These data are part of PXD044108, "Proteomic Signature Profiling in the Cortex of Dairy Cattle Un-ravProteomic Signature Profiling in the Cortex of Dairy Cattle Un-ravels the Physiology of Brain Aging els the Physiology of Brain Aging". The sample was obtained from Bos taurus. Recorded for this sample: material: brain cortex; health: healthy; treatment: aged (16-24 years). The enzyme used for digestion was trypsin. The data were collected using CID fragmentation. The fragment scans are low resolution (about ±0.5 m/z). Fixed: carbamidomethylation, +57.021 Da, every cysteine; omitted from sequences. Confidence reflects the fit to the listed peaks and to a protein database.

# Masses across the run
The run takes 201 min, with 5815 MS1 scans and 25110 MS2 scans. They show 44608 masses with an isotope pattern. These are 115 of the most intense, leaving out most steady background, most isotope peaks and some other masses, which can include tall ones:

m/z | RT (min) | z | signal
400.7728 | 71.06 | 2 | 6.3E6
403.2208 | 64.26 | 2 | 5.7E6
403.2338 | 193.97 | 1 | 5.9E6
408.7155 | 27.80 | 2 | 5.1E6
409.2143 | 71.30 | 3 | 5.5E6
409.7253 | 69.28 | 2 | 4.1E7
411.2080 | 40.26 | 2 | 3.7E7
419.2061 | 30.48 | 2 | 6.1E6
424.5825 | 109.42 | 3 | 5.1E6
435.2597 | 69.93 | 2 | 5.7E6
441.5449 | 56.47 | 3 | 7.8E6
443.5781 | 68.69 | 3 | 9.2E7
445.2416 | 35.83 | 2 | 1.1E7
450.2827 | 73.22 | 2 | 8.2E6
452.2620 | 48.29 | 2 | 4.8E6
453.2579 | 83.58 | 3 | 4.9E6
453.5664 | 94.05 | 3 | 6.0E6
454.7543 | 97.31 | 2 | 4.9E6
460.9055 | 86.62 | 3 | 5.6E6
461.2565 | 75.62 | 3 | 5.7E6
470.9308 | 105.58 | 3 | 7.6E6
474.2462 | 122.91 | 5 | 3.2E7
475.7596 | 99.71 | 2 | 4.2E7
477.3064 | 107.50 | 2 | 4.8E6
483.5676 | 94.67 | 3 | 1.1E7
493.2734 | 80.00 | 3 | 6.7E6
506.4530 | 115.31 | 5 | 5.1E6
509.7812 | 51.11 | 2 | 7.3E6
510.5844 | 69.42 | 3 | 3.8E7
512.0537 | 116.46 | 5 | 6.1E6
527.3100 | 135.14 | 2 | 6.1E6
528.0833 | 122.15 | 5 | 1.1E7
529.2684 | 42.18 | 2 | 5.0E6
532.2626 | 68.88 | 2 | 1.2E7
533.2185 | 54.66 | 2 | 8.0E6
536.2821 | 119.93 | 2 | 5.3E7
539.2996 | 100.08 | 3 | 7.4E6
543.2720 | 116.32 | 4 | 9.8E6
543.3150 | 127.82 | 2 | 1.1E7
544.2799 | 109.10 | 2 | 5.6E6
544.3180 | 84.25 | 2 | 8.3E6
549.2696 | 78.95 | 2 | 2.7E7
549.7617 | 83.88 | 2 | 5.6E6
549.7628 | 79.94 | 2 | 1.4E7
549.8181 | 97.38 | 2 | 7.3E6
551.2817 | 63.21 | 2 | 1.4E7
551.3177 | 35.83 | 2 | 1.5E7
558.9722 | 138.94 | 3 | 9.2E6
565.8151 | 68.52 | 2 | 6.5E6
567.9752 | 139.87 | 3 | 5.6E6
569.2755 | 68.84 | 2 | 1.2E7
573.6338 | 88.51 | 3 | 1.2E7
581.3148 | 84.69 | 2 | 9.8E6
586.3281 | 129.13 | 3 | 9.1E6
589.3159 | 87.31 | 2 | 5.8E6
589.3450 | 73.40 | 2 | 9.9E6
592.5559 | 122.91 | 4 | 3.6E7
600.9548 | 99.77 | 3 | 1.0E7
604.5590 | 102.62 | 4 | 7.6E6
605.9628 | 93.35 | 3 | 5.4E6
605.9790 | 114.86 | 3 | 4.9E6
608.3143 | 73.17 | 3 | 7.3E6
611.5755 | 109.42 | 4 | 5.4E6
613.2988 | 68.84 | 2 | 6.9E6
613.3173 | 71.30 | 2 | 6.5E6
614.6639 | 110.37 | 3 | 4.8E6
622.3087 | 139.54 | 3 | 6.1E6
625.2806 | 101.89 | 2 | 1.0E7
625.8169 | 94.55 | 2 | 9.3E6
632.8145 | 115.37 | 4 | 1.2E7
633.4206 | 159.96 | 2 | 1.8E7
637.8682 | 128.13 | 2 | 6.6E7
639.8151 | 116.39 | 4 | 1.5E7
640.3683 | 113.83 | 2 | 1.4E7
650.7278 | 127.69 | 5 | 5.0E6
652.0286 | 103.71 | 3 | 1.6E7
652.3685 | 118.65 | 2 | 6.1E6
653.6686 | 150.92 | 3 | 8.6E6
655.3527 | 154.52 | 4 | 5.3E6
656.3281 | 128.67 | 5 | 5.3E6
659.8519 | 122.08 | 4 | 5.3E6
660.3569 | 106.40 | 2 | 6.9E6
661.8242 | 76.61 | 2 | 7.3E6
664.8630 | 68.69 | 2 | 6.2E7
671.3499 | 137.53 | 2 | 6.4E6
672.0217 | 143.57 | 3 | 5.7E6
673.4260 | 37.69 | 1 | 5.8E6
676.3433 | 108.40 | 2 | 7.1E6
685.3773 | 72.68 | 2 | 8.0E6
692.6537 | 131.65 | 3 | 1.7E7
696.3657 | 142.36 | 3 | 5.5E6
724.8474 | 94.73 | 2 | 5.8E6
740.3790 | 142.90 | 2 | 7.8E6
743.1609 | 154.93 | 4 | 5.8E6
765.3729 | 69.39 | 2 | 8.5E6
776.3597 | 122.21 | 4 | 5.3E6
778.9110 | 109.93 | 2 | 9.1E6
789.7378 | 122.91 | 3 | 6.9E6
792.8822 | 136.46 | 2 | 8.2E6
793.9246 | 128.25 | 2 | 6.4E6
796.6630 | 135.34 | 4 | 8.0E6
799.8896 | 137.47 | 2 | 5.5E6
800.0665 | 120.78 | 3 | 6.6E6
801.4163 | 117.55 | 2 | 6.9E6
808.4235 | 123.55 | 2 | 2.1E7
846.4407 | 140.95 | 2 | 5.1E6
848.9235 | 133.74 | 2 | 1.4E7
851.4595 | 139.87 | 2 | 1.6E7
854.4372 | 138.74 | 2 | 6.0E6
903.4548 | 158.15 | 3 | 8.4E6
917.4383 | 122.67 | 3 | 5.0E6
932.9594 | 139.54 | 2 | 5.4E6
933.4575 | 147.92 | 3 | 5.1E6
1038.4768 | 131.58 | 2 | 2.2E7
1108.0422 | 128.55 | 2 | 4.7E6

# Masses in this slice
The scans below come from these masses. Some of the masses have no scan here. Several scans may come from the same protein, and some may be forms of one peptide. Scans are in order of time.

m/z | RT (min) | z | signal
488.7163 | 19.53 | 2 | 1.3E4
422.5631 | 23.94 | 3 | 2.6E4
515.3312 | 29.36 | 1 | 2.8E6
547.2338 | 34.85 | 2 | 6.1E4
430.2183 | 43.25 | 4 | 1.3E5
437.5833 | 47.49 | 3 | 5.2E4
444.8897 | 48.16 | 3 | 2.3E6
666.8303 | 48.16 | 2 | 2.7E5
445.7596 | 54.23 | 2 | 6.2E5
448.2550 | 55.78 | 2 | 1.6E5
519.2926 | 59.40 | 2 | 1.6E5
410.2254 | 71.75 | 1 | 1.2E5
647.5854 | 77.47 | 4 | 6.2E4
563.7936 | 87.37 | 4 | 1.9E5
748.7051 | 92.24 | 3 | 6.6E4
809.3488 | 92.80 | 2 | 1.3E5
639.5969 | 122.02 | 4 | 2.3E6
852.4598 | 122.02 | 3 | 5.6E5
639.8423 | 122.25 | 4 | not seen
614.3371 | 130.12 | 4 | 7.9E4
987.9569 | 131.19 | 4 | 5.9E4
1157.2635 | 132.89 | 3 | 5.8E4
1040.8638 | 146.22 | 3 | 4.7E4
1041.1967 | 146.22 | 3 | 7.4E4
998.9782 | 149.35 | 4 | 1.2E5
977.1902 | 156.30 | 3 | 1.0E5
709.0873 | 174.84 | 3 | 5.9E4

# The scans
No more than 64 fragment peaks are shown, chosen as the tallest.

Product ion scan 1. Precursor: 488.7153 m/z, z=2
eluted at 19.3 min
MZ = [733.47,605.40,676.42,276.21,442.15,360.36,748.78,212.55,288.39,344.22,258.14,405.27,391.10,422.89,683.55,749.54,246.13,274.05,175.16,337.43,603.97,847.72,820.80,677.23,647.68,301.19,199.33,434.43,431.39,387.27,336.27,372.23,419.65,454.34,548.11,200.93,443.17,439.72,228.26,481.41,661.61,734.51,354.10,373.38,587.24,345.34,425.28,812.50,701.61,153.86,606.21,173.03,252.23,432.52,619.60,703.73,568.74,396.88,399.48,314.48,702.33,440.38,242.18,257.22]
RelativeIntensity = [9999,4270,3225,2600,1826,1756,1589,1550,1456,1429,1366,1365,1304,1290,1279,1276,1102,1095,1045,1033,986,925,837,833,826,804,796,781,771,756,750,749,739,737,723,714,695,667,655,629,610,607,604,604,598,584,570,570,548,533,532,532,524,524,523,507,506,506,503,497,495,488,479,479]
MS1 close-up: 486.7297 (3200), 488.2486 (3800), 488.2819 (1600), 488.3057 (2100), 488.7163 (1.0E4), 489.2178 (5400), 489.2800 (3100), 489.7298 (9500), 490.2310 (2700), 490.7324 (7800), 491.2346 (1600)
Interpreted peaks: 276.21 [y2 +EK], 405.27 [y3 +E], 605.40 [y5 +EA], 676.42 [y6 +A], 733.47 [y7 +G], 301.19 [b4], 372.23 [b5 +A], 258.14 [y2-H2O], 387.27 [y3-H2O], 422.89 [y8-H2O++], 344.22 [a5], 606.21 [y5 isotope], 677.23 [y6 isotope], 734.51 [y7 isotope]
Best match: GGEGAEAEEK
Match probability: 99%
Protein: Metallothionein-3 (MT3, P37359)

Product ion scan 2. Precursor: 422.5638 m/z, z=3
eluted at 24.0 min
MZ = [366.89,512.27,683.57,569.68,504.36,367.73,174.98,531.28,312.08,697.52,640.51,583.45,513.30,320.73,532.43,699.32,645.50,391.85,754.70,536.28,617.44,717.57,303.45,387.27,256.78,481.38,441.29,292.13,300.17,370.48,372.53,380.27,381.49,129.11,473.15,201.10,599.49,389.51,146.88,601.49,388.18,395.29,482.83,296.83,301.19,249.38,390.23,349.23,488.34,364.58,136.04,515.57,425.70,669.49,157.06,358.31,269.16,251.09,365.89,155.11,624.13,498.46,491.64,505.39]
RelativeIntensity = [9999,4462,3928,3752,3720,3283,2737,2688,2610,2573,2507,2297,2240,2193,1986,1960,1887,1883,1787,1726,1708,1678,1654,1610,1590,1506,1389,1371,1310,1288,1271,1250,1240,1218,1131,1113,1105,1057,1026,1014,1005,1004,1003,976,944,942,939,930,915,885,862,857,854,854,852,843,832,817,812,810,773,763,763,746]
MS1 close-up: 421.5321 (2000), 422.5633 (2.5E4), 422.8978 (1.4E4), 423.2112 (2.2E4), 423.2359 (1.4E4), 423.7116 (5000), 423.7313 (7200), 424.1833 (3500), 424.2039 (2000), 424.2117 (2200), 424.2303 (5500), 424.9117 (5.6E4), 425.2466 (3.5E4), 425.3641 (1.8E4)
Interpreted peaks: 441.29 [y3 +EHR], 512.27 [y4 +A], 583.45 [y5 +A], 640.51 [y6 +G], 697.52 [y7 +G], 569.68 [y11++], 370.48 [b3 +KLQ], 498.46 [b4 +Q], 683.57 [b7 +AGG], 754.70 [b8 +A]
Best match: KLQQAGGAAEHR
Match probability: 99%
Protein: Wiskott-Aldrich syndrome protein family member (WASF3, A0A3Q1MA38)

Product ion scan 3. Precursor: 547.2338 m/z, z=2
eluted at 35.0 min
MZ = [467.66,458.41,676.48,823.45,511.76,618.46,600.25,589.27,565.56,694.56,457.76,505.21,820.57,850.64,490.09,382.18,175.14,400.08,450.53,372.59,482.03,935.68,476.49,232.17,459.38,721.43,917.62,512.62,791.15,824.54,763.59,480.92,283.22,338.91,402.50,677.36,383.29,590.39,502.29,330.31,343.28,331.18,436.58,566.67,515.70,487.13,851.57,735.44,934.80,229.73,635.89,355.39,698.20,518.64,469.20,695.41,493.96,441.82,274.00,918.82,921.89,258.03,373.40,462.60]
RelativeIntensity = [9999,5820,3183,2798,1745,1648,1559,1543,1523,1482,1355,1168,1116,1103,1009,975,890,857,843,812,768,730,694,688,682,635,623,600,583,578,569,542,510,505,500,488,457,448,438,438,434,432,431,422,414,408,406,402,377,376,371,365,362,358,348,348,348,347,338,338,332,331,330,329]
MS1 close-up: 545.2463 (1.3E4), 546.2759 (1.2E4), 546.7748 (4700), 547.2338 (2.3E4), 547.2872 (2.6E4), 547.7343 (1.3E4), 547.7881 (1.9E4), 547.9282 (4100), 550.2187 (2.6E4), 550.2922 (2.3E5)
Interpreted peaks: 175.14 [y1 +R], 232.17 [y2 +G], 458.41 [y4 +PE], 589.27 [y5 +M], 676.48 [y6 +S], 382.18 [y7++ +S], 820.57 [y8 +G], 274.00 [b3 +TGN(deam)], 505.21 [b6 +GSS], 343.28 [y3-H2O], 400.08 [b5-H2O], 487.13 [b6-H2O], 459.38 [y4 isotope], 590.39 [y5 isotope], 677.36 [y6 isotope]
Best match: TGN(deam)GSSMPEGR
Match probability: 85%
Protein: calcium/calmodulin-dependent protein kinase (CAMK2G, A0A3Q1NKC2)

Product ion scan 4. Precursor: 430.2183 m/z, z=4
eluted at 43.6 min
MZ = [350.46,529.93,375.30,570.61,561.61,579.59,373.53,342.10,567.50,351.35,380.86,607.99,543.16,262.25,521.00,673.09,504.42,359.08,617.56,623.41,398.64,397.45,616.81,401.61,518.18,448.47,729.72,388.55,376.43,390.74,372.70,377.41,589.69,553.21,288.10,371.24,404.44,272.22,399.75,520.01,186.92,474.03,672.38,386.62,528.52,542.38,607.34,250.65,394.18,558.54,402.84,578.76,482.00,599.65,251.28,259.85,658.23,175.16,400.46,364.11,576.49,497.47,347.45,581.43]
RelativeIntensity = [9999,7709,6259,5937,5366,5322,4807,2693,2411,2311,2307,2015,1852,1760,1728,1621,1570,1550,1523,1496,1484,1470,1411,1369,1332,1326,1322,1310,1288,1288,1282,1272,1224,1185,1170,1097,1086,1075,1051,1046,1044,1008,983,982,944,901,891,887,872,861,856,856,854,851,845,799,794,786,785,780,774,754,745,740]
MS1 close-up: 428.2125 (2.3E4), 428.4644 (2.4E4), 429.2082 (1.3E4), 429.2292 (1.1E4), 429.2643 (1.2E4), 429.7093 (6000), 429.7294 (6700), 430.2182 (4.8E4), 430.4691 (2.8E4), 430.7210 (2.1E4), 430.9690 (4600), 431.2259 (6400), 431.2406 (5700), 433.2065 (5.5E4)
Interpreted peaks: 175.16 [y1 +R], 262.25 [y2 +S], 375.30 [y3 +L], 504.42 [y4 +E], 561.61 [y5 +G], 529.93 [b10++], 579.59 [b11++ +V], 607.99 [b12++ +G], 672.38 [b13++ +E], 570.61 [b11-H2O++], 376.43 [y3 isotope]
Best match: QEKGGSRGEEVGELSR
Match probability: 99%
Protein: 2',3'-cyclic-nucleotide 3'-phosphodiesterase (CNP, P06623)

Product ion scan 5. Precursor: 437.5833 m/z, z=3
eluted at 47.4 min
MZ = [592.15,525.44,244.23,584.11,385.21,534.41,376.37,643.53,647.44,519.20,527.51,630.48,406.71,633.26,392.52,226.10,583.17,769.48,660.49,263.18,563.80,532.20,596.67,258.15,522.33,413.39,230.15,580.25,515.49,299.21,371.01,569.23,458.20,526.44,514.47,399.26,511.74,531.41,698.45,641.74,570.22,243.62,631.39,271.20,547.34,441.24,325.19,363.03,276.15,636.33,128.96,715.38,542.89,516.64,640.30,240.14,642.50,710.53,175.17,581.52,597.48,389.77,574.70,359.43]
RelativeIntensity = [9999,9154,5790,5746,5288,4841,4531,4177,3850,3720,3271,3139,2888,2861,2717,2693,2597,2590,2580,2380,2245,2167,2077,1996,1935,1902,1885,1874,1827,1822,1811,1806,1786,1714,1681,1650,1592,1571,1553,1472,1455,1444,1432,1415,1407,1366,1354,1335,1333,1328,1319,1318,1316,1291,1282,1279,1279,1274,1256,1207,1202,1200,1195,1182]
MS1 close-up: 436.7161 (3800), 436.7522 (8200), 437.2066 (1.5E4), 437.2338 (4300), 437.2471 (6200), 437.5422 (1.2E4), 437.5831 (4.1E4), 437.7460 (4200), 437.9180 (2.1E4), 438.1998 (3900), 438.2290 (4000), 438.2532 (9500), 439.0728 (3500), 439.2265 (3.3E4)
Interpreted peaks: 244.23 [y2 +PK], 525.44 [y5 +PAI], 363.03 [y7++ +KA], 592.15 [y11++], 458.20 [b4], 715.38 [b6 +EK], 534.41 [b10++], 441.24 [b4-NH3], 583.17 [b11++ or y11-H2O++], 526.44 [y5 isotope]
Best match: KAEEEKAPAIPK
Match probability: 99%
Protein: Neurofilament heavy polypeptide (NEFH, A0AAA9TL86)

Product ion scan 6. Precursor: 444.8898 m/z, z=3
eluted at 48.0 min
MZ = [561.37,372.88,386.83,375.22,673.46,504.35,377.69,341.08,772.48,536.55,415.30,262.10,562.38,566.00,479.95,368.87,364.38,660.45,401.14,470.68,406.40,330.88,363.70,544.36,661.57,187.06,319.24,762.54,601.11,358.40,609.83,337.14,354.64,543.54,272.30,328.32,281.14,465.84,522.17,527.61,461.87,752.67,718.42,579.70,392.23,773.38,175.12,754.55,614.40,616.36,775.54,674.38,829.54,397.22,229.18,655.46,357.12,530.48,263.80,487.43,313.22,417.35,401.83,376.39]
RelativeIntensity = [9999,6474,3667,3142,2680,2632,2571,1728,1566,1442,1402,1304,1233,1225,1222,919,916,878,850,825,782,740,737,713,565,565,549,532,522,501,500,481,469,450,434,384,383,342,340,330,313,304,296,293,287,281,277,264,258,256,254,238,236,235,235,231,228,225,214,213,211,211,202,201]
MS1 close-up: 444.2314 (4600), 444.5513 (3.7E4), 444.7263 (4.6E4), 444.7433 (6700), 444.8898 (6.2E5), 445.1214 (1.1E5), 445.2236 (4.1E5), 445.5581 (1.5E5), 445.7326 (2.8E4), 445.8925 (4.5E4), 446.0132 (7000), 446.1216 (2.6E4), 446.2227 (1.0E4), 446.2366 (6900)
Compared with scan 4, the neutral mass is about 385.20 Da lighter. Recurring here: scan 4's y1, y2, y3, y4 and y5. Moved by the same mass, divided by the ion's charge: scan 4's b11++ to 386.83 (b8++ here), b13++ to 479.95 (b10++ here).
Interpreted peaks: 175.12 [y1 +R], 262.10 [y2 +S], 375.22 [y3 +L], 504.35 [y4 +E], 561.37 [y5 +G], 660.45 [y6 +V], 330.88 [y6++], 673.46 [b7], 386.83 [b8++ +V], 829.54 [b9 +G], 479.95 [b10++ +E], 536.55 [b11++ +L], 397.22 [b5-H2O], 415.30 [b5 or b9++], 772.48 [b8 or y7-NH3], 376.39 [y3 isotope], 562.38 [y5 isotope], 674.38 [b7 isotope]
Best match: GGSRGEEVGELSR
Match probability: 99%
Protein: 2',3'-cyclic-nucleotide 3'-phosphodiesterase (CNP, P06623)

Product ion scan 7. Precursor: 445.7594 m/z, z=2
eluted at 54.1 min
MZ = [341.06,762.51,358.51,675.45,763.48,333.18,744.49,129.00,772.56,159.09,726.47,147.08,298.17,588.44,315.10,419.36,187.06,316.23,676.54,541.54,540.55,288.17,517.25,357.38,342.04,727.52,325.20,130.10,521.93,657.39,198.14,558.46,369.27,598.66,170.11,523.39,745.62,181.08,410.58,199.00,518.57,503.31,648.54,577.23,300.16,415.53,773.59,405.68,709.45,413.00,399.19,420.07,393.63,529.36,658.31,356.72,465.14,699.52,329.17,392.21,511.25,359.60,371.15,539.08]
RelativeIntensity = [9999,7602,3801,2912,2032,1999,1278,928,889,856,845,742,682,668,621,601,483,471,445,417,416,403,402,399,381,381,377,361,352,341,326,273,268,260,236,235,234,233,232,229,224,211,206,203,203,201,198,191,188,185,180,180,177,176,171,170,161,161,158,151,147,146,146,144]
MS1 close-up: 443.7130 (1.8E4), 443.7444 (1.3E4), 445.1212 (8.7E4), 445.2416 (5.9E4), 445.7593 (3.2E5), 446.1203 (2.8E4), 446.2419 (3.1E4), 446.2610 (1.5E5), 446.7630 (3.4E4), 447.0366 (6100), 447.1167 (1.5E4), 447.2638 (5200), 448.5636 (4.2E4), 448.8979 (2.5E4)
Interpreted peaks: 147.08 [y1 +K], 333.18 [y2 +W], 588.44 [y5 +AAL], 675.45 [y6 +S], 762.51 [y7 +S], 558.46 [b6], 744.49 [b7 +W], 657.39 [y6-H2O], 198.14 [b2-H2O], 726.47 [b7-H2O], 159.09 [W immonium], 658.31 [y6-H2O isotope], 676.54 [y6 isotope], 745.62 [b7 isotope], 763.48 [y7 isotope]
Best match: KSSAALWK
Match probability: 99%
Protein: 2',3'-cyclic-nucleotide 3'-phosphodiesterase (CNP, P06623)

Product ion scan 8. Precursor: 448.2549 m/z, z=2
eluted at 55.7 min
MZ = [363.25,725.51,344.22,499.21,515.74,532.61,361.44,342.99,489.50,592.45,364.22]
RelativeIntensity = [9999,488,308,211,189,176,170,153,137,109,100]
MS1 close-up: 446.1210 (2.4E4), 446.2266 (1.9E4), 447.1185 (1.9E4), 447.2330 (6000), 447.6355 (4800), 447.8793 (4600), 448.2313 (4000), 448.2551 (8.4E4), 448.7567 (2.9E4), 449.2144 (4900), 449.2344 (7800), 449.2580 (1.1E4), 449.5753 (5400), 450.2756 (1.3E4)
Interpreted peaks: 499.21 [y5], 725.51 [y7 +PE], 363.25 [y7++]
Best match: AVPEAPVGR
Match probability: 55%
Protein: Immunoglobulin superfamily member 8 (IGSF8, F1MTR4), if the peptide is right

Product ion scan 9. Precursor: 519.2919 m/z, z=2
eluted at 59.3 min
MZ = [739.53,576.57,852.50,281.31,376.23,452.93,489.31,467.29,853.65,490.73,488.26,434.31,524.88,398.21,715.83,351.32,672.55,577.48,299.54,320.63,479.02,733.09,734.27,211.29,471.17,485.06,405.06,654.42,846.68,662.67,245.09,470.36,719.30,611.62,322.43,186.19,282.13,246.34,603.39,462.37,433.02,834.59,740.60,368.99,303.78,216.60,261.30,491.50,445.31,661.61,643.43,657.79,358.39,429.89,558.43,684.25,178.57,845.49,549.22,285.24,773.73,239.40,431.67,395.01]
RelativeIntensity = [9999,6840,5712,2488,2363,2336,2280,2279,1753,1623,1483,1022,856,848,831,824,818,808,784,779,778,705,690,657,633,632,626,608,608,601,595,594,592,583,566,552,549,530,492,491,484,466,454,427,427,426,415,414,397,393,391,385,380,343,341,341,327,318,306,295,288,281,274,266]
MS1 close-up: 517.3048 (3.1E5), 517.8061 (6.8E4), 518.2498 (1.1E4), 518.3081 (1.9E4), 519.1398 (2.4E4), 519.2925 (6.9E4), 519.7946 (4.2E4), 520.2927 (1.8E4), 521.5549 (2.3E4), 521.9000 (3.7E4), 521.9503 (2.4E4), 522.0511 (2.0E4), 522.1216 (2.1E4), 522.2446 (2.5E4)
Interpreted peaks: 376.23 [y4], 489.31 [y5 +L], 576.57 [y6 +S], 739.53 [y7 +Y], 852.50 [y8 +L], 490.73 [y9++ +K], 186.19 [b2 +GK], 462.37 [b4 +LY], 558.43 [y6-H2O], 834.59 [y8-H2O], 281.31 [b3-H2O], 445.31 [b4-NH3], 845.49 [b9-H2O], 434.31 [a4], 577.48 [y6 isotope], 740.60 [y7 isotope], 853.65 [y8 isotope]
Best match: GKLYSLGSGR
Match probability: 99%
Protein: 2',3'-cyclic-nucleotide 3'-phosphodiesterase (CNP, P06623)

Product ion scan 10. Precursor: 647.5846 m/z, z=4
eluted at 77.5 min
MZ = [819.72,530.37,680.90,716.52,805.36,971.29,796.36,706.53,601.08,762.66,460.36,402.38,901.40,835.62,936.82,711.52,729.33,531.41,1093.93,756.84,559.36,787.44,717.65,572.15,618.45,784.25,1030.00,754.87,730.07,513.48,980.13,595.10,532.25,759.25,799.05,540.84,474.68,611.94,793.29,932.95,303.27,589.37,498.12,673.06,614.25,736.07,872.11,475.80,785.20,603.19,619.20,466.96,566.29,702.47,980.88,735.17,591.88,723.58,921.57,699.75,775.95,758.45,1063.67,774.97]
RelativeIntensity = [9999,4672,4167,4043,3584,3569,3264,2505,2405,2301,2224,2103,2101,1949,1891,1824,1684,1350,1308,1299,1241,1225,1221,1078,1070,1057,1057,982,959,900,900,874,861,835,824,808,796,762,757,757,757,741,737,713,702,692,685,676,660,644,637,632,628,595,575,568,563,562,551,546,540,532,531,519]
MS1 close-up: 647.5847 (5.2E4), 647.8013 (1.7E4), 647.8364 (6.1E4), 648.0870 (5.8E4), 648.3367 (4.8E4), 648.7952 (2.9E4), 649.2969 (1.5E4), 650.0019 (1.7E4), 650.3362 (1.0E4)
Interpreted peaks: 303.27 [y2 +QR], 402.38 [y3 +V], 530.37 [y4 +Q], 716.52 [y6 +SV], 787.44 [y7 +A], 711.52 [b13++], 819.72 [b15++ +SE], 901.40 [b16++ +Y], 936.82 [b17++ +A], 980.13 [b18++ +S], 1030.00 [b19++ +V], 1093.93 [b20++ +Q], 762.66 [b21+++ +V], 805.36 [b22+++ +Q], 971.29 [b18-H2O++], 754.87 [b14++ or y20+++], 531.41 [y4 isotope], 717.65 [y6 isotope]
Best match: TPKQPAPKPEPSYSEYASVQVQR
Match probability: 90%
Protein: Tyrosine-protein phosphatase non-receptor type substrate 1 (SIRPA, O46631)

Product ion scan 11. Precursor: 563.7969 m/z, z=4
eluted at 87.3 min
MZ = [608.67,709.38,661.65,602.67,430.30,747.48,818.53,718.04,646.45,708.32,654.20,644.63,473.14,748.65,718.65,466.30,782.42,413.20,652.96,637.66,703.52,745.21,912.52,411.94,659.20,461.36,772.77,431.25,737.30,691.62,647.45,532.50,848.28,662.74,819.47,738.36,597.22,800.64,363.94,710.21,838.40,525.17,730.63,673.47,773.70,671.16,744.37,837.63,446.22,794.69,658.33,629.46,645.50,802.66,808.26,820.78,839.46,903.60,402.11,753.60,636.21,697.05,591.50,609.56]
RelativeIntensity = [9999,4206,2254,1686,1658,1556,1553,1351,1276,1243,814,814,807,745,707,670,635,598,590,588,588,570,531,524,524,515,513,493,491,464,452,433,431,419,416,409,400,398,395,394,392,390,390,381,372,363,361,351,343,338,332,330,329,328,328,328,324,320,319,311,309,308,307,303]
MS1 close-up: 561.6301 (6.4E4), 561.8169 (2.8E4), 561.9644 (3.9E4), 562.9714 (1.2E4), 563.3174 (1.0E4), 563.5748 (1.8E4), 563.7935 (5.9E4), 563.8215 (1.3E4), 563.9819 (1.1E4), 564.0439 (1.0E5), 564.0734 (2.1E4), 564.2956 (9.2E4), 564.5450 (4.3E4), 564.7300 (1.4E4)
Interpreted peaks: 646.45 [y5], 661.65 [y11++], 718.04 [y12++ +L], 608.67 [b11++], 473.14 [y12-H2O+++], 709.38 [y12-H2O++ or y12-NH3++], 818.53 [y14++ or b7], 647.45 [y5 isotope]
Best match: RETETNSLNLGVYEPFKVR
Match probability: 35%
Protein: Zinc finger protein 532 (ZNF532, A0A3Q1LTH4), if the peptide is right

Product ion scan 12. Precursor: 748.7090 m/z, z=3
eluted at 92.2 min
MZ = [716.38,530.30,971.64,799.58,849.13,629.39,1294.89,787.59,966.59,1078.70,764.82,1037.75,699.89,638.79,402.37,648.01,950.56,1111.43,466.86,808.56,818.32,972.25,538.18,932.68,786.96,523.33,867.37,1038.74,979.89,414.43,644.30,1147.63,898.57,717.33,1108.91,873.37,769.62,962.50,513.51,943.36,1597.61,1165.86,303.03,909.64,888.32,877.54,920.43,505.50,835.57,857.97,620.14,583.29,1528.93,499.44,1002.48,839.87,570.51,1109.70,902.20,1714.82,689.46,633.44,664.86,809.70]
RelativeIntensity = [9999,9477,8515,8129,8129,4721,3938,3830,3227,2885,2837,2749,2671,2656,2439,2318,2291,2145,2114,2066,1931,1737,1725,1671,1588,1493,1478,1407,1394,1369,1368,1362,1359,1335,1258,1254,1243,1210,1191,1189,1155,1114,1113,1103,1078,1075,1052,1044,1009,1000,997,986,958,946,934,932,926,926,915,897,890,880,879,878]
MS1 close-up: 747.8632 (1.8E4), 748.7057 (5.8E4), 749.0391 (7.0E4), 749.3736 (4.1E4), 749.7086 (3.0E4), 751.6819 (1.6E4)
Relative to scan 10, the neutral mass is about 343.20 Da lighter. Shared peaks include that scan's y2, y3, y4, y6 and y7. Moved by the same mass, divided by the ion's charge: scan 10's b15++ to 648.01 (b12++ here), b17++ to 764.82 (b14++ here), b18++ to 808.56 (b15++ here), b19++ to 857.97 (b16++ here).
Interpreted peaks: 303.03 [y2 +QR], 402.37 [y3 +V], 530.30 [y4 +Q], 629.39 [y5 +V], 716.38 [y6 +S], 787.59 [y7 +A], 950.56 [y8 +Y], 505.50 [b5], 1078.70 [b10], 583.29 [b11++ +S], 1294.89 [b12 +E], 648.01 [b12++], 1528.93 [b14 +YA], 764.82 [b14++], 808.56 [b15++ +S], 1714.82 [b16 +V], 857.97 [b16++], 971.64 [b18++ +QV], 699.89 [y12-H2O++], 898.57 [b9-NH3], 1147.63 [b11-H2O], 799.58 [b15-H2O++], 849.13 [b16-H2O++], 962.50 [b18-H2O++], 717.33 [y6 isotope]
Best match: (pyro)-QPAPKPEPSYSEYASVQVQR
Match probability: 90%
Protein: Tyrosine-protein phosphatase non-receptor type substrate 1 (SIRPA, O46631)

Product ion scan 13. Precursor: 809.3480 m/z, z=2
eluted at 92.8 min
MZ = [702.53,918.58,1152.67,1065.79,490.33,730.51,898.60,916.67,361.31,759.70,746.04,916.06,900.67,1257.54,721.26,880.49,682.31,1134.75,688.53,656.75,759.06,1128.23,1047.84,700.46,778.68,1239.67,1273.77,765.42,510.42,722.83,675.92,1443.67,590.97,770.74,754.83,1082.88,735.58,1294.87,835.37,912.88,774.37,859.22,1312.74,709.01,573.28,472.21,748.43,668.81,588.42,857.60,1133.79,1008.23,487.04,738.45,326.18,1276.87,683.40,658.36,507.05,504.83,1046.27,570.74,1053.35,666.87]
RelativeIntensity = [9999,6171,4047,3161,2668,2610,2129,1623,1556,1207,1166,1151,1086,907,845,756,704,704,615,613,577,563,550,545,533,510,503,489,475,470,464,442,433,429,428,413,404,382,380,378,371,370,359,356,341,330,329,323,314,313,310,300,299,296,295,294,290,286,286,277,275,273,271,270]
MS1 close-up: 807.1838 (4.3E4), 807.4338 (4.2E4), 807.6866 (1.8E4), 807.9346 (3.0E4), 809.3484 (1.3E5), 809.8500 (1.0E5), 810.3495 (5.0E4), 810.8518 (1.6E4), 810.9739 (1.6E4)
Interpreted peaks: 361.31 [y3 +SVR], 490.33 [y4 +E], 702.53 [y6 +PD], 918.58 [y8 +DT], 1065.79 [y9 +F], 1152.67 [y10 +S], 1312.74 [y11 +C], 730.51 [y12++ +F], 700.46 [b6], 916.67 [b8 +DT], 1257.54 [b11 +PDE], 1443.67 [b13 +SV], 588.42 [y5-NH3], 900.67 [y8-H2O], 1134.75 [y10-H2O], 682.31 [b6-H2O], 898.60 [b8-H2O], 1239.67 [b11-H2O], 683.40 [b6-H2O isotope]
Best match: GTFCSFDTPDESVR
Match probability: 98%
Protein: 4-aminobutyrate aminotransferase, mitochondrial (ABAT, F1MFB7)

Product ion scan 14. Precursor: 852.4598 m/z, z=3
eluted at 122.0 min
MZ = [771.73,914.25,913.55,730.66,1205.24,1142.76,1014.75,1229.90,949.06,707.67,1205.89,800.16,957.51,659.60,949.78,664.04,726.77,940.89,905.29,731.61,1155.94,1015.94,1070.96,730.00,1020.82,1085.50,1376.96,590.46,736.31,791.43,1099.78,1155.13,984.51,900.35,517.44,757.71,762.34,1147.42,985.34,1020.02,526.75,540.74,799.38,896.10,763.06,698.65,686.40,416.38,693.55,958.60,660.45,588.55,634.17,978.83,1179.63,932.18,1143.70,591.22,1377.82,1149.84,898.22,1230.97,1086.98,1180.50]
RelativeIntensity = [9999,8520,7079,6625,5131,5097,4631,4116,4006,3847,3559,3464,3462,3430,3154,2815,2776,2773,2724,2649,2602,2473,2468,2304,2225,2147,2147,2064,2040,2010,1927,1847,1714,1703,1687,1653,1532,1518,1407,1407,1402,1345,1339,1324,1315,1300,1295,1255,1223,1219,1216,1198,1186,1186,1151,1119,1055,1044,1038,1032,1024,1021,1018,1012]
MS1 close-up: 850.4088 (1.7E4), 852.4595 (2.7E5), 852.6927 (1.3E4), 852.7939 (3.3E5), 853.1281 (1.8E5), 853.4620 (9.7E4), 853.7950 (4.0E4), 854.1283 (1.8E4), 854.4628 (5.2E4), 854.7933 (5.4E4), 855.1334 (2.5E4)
Interpreted peaks: 416.38 [y4], 517.44 [y5 +T], 588.55 [y6 +A], 659.60 [y7 +A], 730.66 [y8 +A], 957.51 [y10 +NI], 1014.75 [y11 +G], 1142.76 [y13 +GA], 1229.90 [y14 +S], 1376.96 [y15 +F], 1179.63 [b12], 590.46 [b12++], 664.04 [b13++ +F], 707.67 [b14++ +S], 736.31 [b15++ +G], 771.73 [b16++ +A], 800.16 [b17++ +G], 913.55 [b19++ +NI], 949.06 [b20++ +A], 984.51 [b21++ +A], 1020.02 [b22++ +A], 1070.96 [b23++ +T], 1155.94 [b25++ +GL], 1205.24 [b26++ +V], 698.65 [b14-H2O++], 660.45 [y7 isotope], 731.61 [y8 isotope], 958.60 [y10 isotope], 1015.94 [y11 isotope], 1143.70 [y13 isotope], 1180.50 [b12 isotope], 1230.97 [y14 isotope], 1377.82 [y15 isotope]
Best match: TKEQASHLGGAVFSGAGNIAAATGLVK
Match probability: 99%
Protein: Beta-synuclein (SNCB, P33567)

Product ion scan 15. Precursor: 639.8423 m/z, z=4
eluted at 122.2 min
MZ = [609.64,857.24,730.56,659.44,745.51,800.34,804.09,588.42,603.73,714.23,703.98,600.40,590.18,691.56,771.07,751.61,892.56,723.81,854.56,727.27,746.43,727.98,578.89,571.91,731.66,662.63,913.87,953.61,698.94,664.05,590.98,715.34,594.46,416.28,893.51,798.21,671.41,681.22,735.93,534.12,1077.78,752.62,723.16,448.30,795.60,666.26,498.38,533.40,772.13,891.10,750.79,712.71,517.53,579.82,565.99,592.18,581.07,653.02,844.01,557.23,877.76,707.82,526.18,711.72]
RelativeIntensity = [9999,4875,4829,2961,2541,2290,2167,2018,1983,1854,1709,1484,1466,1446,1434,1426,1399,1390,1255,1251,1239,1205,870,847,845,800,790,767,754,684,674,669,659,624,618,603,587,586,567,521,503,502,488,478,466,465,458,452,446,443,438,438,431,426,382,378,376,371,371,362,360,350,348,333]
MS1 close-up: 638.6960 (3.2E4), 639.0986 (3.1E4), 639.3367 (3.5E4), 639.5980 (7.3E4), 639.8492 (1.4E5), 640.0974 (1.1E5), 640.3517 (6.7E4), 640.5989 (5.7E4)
Interpreted peaks: 416.28 [y4], 588.42 [y6 +AT], 659.44 [y7 +A], 730.56 [y8 +A], 571.91 [y13++], 953.61 [b9], 800.34 [b17++], 857.24 [b18++ +N], 609.64 [b19+++ +I], 731.66 [y8 isotope]
Best match: TKEQ(deam)ASHLGGAVFSGAGNIAAATGLVK
Match probability: 40%
Lower-ranked matches: TKEQASHLGGAVFSGAGN(deam)IAAATGLVK (confidence 30%); TKEQASHLGGAVFSGAGNIAAATGLVK picked at isotope +1 (confidence 5%)
Protein: Beta-synuclein (SNCB, P33567), if the peptide is right

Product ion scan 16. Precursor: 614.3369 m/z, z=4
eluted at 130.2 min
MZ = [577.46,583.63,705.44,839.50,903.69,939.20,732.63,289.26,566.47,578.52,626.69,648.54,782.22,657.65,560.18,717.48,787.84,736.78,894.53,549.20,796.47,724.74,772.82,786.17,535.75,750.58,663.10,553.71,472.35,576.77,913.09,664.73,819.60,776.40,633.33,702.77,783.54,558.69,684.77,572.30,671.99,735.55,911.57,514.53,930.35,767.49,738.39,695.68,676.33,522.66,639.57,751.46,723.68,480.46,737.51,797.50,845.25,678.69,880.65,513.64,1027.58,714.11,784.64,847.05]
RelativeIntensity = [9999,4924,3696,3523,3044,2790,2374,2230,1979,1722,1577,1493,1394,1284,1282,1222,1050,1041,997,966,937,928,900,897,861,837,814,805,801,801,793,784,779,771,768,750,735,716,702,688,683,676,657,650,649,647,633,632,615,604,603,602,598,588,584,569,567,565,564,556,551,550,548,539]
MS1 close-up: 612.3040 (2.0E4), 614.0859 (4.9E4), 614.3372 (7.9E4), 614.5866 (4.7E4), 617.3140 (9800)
Interpreted peaks: 480.46 [y4], 577.46 [y5 +P], 289.26 [y5++], 648.54 [y6 +A], 705.44 [y7 +G], 776.40 [y8 +A], 911.57 [b9], 732.63 [b14++], 782.22 [b15++ +V], 839.50 [b16++ +D], 903.69 [b18++ +AG], 939.20 [b19++ +A], 894.53 [b9-NH3 or b18-H2O++], 578.52 [y5 isotope]
Best match: ATLQEVVGLRPDLAVDAGAPYAAR picked at isotope +1
Match probability: 90%
Protein: Immunoglobulin superfamily member 8 (IGSF8, F1MTR4)

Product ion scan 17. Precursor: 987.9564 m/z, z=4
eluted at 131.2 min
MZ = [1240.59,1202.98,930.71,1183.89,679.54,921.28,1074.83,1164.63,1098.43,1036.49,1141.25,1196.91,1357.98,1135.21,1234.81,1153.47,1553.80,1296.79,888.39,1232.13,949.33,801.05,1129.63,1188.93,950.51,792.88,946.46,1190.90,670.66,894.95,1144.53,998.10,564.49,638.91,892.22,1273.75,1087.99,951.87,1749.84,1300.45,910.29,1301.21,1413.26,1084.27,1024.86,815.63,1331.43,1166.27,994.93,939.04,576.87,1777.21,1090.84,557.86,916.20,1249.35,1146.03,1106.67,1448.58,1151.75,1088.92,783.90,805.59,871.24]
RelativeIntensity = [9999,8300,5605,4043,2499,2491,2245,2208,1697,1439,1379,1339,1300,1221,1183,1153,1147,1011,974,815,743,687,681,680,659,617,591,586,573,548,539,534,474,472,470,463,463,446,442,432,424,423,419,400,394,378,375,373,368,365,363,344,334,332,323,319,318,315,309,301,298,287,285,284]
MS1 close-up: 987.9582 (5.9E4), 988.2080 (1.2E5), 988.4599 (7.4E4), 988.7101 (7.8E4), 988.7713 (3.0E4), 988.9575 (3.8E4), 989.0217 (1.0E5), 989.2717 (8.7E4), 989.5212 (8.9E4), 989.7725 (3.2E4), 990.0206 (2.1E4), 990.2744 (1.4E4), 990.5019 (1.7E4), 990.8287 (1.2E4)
Interpreted peaks: 1357.98 [y12], 679.54 [y12++], 801.05 [y14++ +QD], 1151.75 [y20++], 1553.80 [y27++], 1036.49 [y27+++], 1074.83 [y28+++ +D], 1098.43 [y29+++ +A], 1141.25 [y30+++ +Q], 1164.63 [y31+++ +A], 1183.89 [y32+++ +G], 1202.98 [y33+++ +G], 1240.59 [y34+++ +L], 1296.79 [b24++], 1135.21 [y30-H2O+++ or y30-NH3+++], 1196.91 [y33-H2O+++ or y33-NH3+++]
Best match: MVLGGAQADDAGTYHCTATEWIQDPDGSWAQIAEKR
Match probability: 99%
Protein: Immunoglobulin superfamily member 8 (IGSF8, F1MTR4)

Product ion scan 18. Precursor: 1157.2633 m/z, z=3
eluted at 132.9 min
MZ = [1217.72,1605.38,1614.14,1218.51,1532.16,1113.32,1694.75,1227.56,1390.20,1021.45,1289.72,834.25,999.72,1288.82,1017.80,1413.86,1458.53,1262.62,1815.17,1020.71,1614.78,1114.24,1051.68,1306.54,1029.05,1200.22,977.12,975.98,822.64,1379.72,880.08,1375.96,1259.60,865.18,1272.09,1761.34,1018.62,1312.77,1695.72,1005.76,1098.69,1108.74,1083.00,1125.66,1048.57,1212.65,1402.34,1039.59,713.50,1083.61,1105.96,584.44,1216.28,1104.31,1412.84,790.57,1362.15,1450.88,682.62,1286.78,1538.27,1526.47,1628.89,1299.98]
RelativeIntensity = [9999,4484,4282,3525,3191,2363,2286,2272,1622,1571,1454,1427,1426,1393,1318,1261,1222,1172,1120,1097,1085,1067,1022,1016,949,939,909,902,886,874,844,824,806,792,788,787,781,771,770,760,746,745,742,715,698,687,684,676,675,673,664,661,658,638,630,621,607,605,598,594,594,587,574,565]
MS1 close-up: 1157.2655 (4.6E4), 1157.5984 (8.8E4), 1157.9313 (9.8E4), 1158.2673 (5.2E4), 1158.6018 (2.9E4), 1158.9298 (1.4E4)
Interpreted peaks: 1021.45 [y9], 1217.72 [y11 +PV], 1288.82 [y12 +A], 1375.96 [y13 +S], 1029.05 [y20++], 1227.56 [y24++], 1262.62 [y25++ +A], 1306.54 [y26++ +S], 1379.72 [y27++ +F], 1017.80 [b10], 1299.98 [b13 +NPA], 1413.86 [b14 +N], 1694.75 [b17 +PAI], 1390.20 [b28++], 1532.16 [b31++ +GNL], 1614.14 [b32++ +Y], 999.72 [b10-H2O], 1216.28 [b25-H2O++], 1018.62 [b10 isotope], 1695.72 [b17 isotope]
Best match: VIQAQTAFSANPANPAILSEASAPVSQDGNLYPK
Match probability: 90%
Protein: Syndecan binding protein (SDCBP, A0AAA9SP21)

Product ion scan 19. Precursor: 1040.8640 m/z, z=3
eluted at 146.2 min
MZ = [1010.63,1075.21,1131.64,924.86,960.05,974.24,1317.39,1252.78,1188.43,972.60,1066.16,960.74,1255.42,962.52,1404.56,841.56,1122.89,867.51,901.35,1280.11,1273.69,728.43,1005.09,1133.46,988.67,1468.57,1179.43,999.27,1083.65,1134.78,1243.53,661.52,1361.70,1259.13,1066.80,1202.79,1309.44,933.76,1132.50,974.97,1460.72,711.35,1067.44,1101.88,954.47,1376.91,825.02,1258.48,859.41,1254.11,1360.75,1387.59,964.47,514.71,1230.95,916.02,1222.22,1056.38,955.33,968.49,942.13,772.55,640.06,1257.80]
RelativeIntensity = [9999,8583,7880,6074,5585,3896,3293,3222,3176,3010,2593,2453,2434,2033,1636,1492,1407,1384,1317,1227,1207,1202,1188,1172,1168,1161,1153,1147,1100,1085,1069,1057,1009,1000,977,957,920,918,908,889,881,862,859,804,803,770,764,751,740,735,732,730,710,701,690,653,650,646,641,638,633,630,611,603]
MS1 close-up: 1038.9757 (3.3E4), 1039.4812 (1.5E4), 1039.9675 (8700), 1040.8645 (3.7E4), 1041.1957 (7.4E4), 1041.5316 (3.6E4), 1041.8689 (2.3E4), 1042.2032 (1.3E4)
Interpreted peaks: 661.52 [y6], 640.06 [y12++], 867.51 [y16++], 924.86 [y17++ +N], 960.05 [y18++ +A], 1010.63 [y19++ +T], 1075.21 [y20++ +E], 1131.64 [y21++ +L], 1188.43 [y22++ +L], 1252.78 [y23++ +E], 1317.39 [y24++ +E], 1360.75 [y25++ +S], 1404.56 [y26++ +S], 1468.57 [y27++ +E], 859.41 [b8], 972.60 [b9 +L], 1273.69 [b12 +ETA], 1387.59 [b13 +N], 1230.95 [b23++], 728.43 [b7-H2O], 954.47 [b9-H2O], 1083.65 [b10-H2O], 999.27 [b19-H2O++]
Best match: ALESSEELLETANQTLLATDSKDFPQAAK
Match probability: 99%
Protein: Fibronectin type III and SPRY domain-containing protein 1 (FSD1, Q05B84)

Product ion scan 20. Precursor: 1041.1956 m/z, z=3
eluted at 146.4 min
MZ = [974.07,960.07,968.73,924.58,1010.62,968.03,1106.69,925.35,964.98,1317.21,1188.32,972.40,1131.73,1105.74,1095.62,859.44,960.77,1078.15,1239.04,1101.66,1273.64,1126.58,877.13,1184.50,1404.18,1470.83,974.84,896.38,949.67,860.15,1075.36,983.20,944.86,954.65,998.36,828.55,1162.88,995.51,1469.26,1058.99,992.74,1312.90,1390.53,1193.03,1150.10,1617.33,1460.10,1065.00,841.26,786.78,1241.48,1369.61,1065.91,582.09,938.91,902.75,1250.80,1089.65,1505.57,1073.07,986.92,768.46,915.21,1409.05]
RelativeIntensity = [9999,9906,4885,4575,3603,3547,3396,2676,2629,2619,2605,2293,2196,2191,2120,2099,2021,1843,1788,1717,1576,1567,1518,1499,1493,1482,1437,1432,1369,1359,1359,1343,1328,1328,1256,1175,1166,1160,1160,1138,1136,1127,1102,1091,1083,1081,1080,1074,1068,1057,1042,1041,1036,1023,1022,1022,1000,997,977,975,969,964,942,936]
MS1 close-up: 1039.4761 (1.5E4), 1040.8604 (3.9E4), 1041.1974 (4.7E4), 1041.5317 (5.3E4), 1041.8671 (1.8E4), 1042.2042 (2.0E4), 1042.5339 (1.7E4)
Interpreted peaks: 1106.69 [y10], 924.58 [y17++], 960.07 [y18++ +A], 1010.62 [y19++ +T], 1075.36 [y20++ +E], 1131.73 [y21++ +L], 1188.32 [y22++ +L], 1317.21 [y24++ +EE], 1404.18 [y26++ +SS], 859.44 [b8], 972.40 [b9 +L], 1101.66 [b10 +E], 1273.64 [b12 +TA], 1184.50 [b11-H2O], 1369.61 [b13-H2O]
Best match: ALESSEELLETANQTLLATDSKDFPQAAK picked at isotope +1
Match probability: 90%
Protein: Fibronectin type III and SPRY domain-containing protein 1 (FSD1, Q05B84)

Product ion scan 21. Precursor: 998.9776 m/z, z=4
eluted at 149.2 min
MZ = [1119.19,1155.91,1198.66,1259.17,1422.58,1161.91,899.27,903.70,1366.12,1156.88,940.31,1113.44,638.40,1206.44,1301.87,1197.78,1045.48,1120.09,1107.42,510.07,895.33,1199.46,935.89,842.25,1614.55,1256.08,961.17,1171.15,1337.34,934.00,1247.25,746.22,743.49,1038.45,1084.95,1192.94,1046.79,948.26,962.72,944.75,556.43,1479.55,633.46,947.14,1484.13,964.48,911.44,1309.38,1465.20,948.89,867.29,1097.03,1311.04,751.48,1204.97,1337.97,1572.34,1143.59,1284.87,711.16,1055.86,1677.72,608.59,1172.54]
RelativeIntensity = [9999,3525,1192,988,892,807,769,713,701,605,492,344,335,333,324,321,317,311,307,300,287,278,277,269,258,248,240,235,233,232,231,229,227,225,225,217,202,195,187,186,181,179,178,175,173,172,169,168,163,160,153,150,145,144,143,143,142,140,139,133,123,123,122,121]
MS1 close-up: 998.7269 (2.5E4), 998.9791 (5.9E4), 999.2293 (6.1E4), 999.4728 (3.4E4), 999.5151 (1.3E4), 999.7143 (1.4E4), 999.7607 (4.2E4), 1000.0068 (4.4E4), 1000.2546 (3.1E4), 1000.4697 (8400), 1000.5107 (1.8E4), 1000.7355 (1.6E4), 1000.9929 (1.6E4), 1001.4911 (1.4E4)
Interpreted peaks: none made
Best match: unassigned

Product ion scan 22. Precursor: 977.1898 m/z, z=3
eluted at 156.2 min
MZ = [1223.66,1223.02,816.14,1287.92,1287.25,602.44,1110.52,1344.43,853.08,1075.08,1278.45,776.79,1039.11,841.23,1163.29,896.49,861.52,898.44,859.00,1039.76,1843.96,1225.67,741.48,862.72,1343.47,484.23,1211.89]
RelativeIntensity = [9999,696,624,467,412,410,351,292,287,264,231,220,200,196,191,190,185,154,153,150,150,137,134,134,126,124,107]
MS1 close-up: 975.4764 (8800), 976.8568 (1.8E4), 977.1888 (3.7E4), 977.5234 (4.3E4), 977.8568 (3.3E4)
Interpreted peaks: 602.44 [y6], 776.79 [y16++], 1075.08 [y22++], 1110.52 [y23++ +A], 1223.66 [y25++ +PE], 1287.92 [y26++ +Q], 1344.43 [y27++ +L], 484.23 [b4]
Best match: ELLQPEAAVALLEAQ(deam)AGTGHVIDPATSAR
Match probability: 50%
Protein: Plectin (PLEC, A0A3Q1MRS3), if the peptide is right

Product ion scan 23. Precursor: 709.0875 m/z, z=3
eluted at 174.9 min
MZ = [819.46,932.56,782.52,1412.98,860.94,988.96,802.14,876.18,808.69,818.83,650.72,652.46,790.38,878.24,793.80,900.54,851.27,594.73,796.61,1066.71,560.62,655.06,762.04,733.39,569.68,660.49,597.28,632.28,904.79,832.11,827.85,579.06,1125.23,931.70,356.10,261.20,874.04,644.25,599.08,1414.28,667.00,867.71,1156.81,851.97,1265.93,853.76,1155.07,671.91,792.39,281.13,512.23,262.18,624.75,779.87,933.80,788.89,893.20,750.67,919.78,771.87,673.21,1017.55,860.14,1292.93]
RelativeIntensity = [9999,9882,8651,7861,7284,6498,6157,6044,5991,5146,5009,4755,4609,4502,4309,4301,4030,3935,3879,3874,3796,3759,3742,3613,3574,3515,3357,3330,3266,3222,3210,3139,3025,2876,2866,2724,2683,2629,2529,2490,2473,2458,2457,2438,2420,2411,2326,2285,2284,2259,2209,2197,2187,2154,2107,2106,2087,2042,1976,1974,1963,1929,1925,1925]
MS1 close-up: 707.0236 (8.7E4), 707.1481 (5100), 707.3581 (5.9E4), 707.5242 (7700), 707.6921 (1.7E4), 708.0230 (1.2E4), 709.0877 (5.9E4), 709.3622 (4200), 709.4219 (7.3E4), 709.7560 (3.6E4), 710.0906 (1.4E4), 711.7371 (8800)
Interpreted peaks: 860.94 [y7], 988.96 [y8 +Q], 594.73 [y10++ +QA], 900.54 [y16++], 356.10 [b7++], 1066.71 [b10 +DLQ], 569.68 [b11++ +A], 1265.93 [b12 +Q], 1412.98 [b13 +F], 876.18 [b16++ +PQL], 560.62 [b11-H2O++], 624.75 [b12-H2O++]
Best match: VLLTGLLDLQAQFPQLISR
Match probability: 99%
Protein: 4-aminobutyrate aminotransferase, mitochondrial (ABAT, F1MFB7)

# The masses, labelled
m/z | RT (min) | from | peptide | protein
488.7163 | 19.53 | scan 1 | GGEGAEAEEK | MT3
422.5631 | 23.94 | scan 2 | KLQQAGGAAEHR | WASF3
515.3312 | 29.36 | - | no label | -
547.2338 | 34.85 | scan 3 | TGN(deam)GSSMPEGR | CAMK2G
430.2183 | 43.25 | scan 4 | QEKGGSRGEEVGELSR | CNP
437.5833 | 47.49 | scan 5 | KAEEEKAPAIPK | NEFH
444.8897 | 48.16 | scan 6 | GGSRGEEVGELSR | CNP
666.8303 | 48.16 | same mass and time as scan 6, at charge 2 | GGSRGEEVGELSR | CNP
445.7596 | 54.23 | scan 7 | KSSAALWK | CNP
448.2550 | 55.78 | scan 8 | AVPEAPVGR (uncertain) | IGSF8, if the peptide is right
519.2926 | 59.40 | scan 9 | GKLYSLGSGR | CNP
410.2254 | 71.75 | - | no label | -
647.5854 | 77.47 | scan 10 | TPKQPAPKPEPSYSEYASVQVQR | SIRPA
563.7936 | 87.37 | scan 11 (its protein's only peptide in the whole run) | RETETNSLNLGVYEPFKVR (only a guess) | ZNF532, if the peptide is right (rests on one peptide)
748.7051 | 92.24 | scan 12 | (pyro)-QPAPKPEPSYSEYASVQVQR | SIRPA
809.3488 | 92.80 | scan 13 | GTFCSFDTPDESVR | ABAT
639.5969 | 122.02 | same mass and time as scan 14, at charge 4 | TKEQASHLGGAVFSGAGNIAAATGLVK | SNCB
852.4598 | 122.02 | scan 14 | TKEQASHLGGAVFSGAGNIAAATGLVK | SNCB
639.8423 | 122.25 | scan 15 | TKEQ(deam)ASHLGGAVFSGAGNIAAATGLVK (only a guess) | SNCB, if the peptide is right
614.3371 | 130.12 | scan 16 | ATLQEVVGLRPDLAVDAGAPYAAR picked at isotope +1 | IGSF8
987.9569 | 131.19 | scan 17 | MVLGGAQADDAGTYHCTATEWIQDPDGSWAQIAEKR | IGSF8
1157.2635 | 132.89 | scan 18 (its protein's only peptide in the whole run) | VIQAQTAFSANPANPAILSEASAPVSQDGNLYPK | SDCBP (rests on one peptide)
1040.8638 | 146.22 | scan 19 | ALESSEELLETANQTLLATDSKDFPQAAK | FSD1
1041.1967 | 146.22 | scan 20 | ALESSEELLETANQTLLATDSKDFPQAAK picked at isotope +1 | FSD1
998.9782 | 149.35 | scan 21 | no label | -
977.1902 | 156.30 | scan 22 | ELLQPEAAVALLEAQ(deam)AGTGHVIDPATSAR (only a guess) | PLEC, if the peptide is right
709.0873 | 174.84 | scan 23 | VLLTGLLDLQAQFPQLISR | ABAT

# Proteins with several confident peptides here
- Scans 4, 6, 7 and 9: 4 peptides of 2',3'-cyclic-nucleotide 3'-phosphodiesterase (CNP, P06623). These scans cover residues 176-183 and 333-358 of its 400 residues.
- Scans 10 and 12: 2 peptides of Tyrosine-protein phosphatase non-receptor type substrate 1 (SIRPA, O46631). These scans cover residues 483-505 of its 506 residues.
- Scans 13 and 23: 2 peptides of 4-aminobutyrate aminotransferase, mitochondrial (ABAT, F1MFB7). These scans cover residues 425-443 and 448-461 of its 511 residues.
- Scans 16 and 17: 2 peptides of Immunoglobulin superfamily member 8 (IGSF8, F1MTR4). These scans cover residues 211-234 and 252-287 of its 610 residues. Scan 8 may belong here too.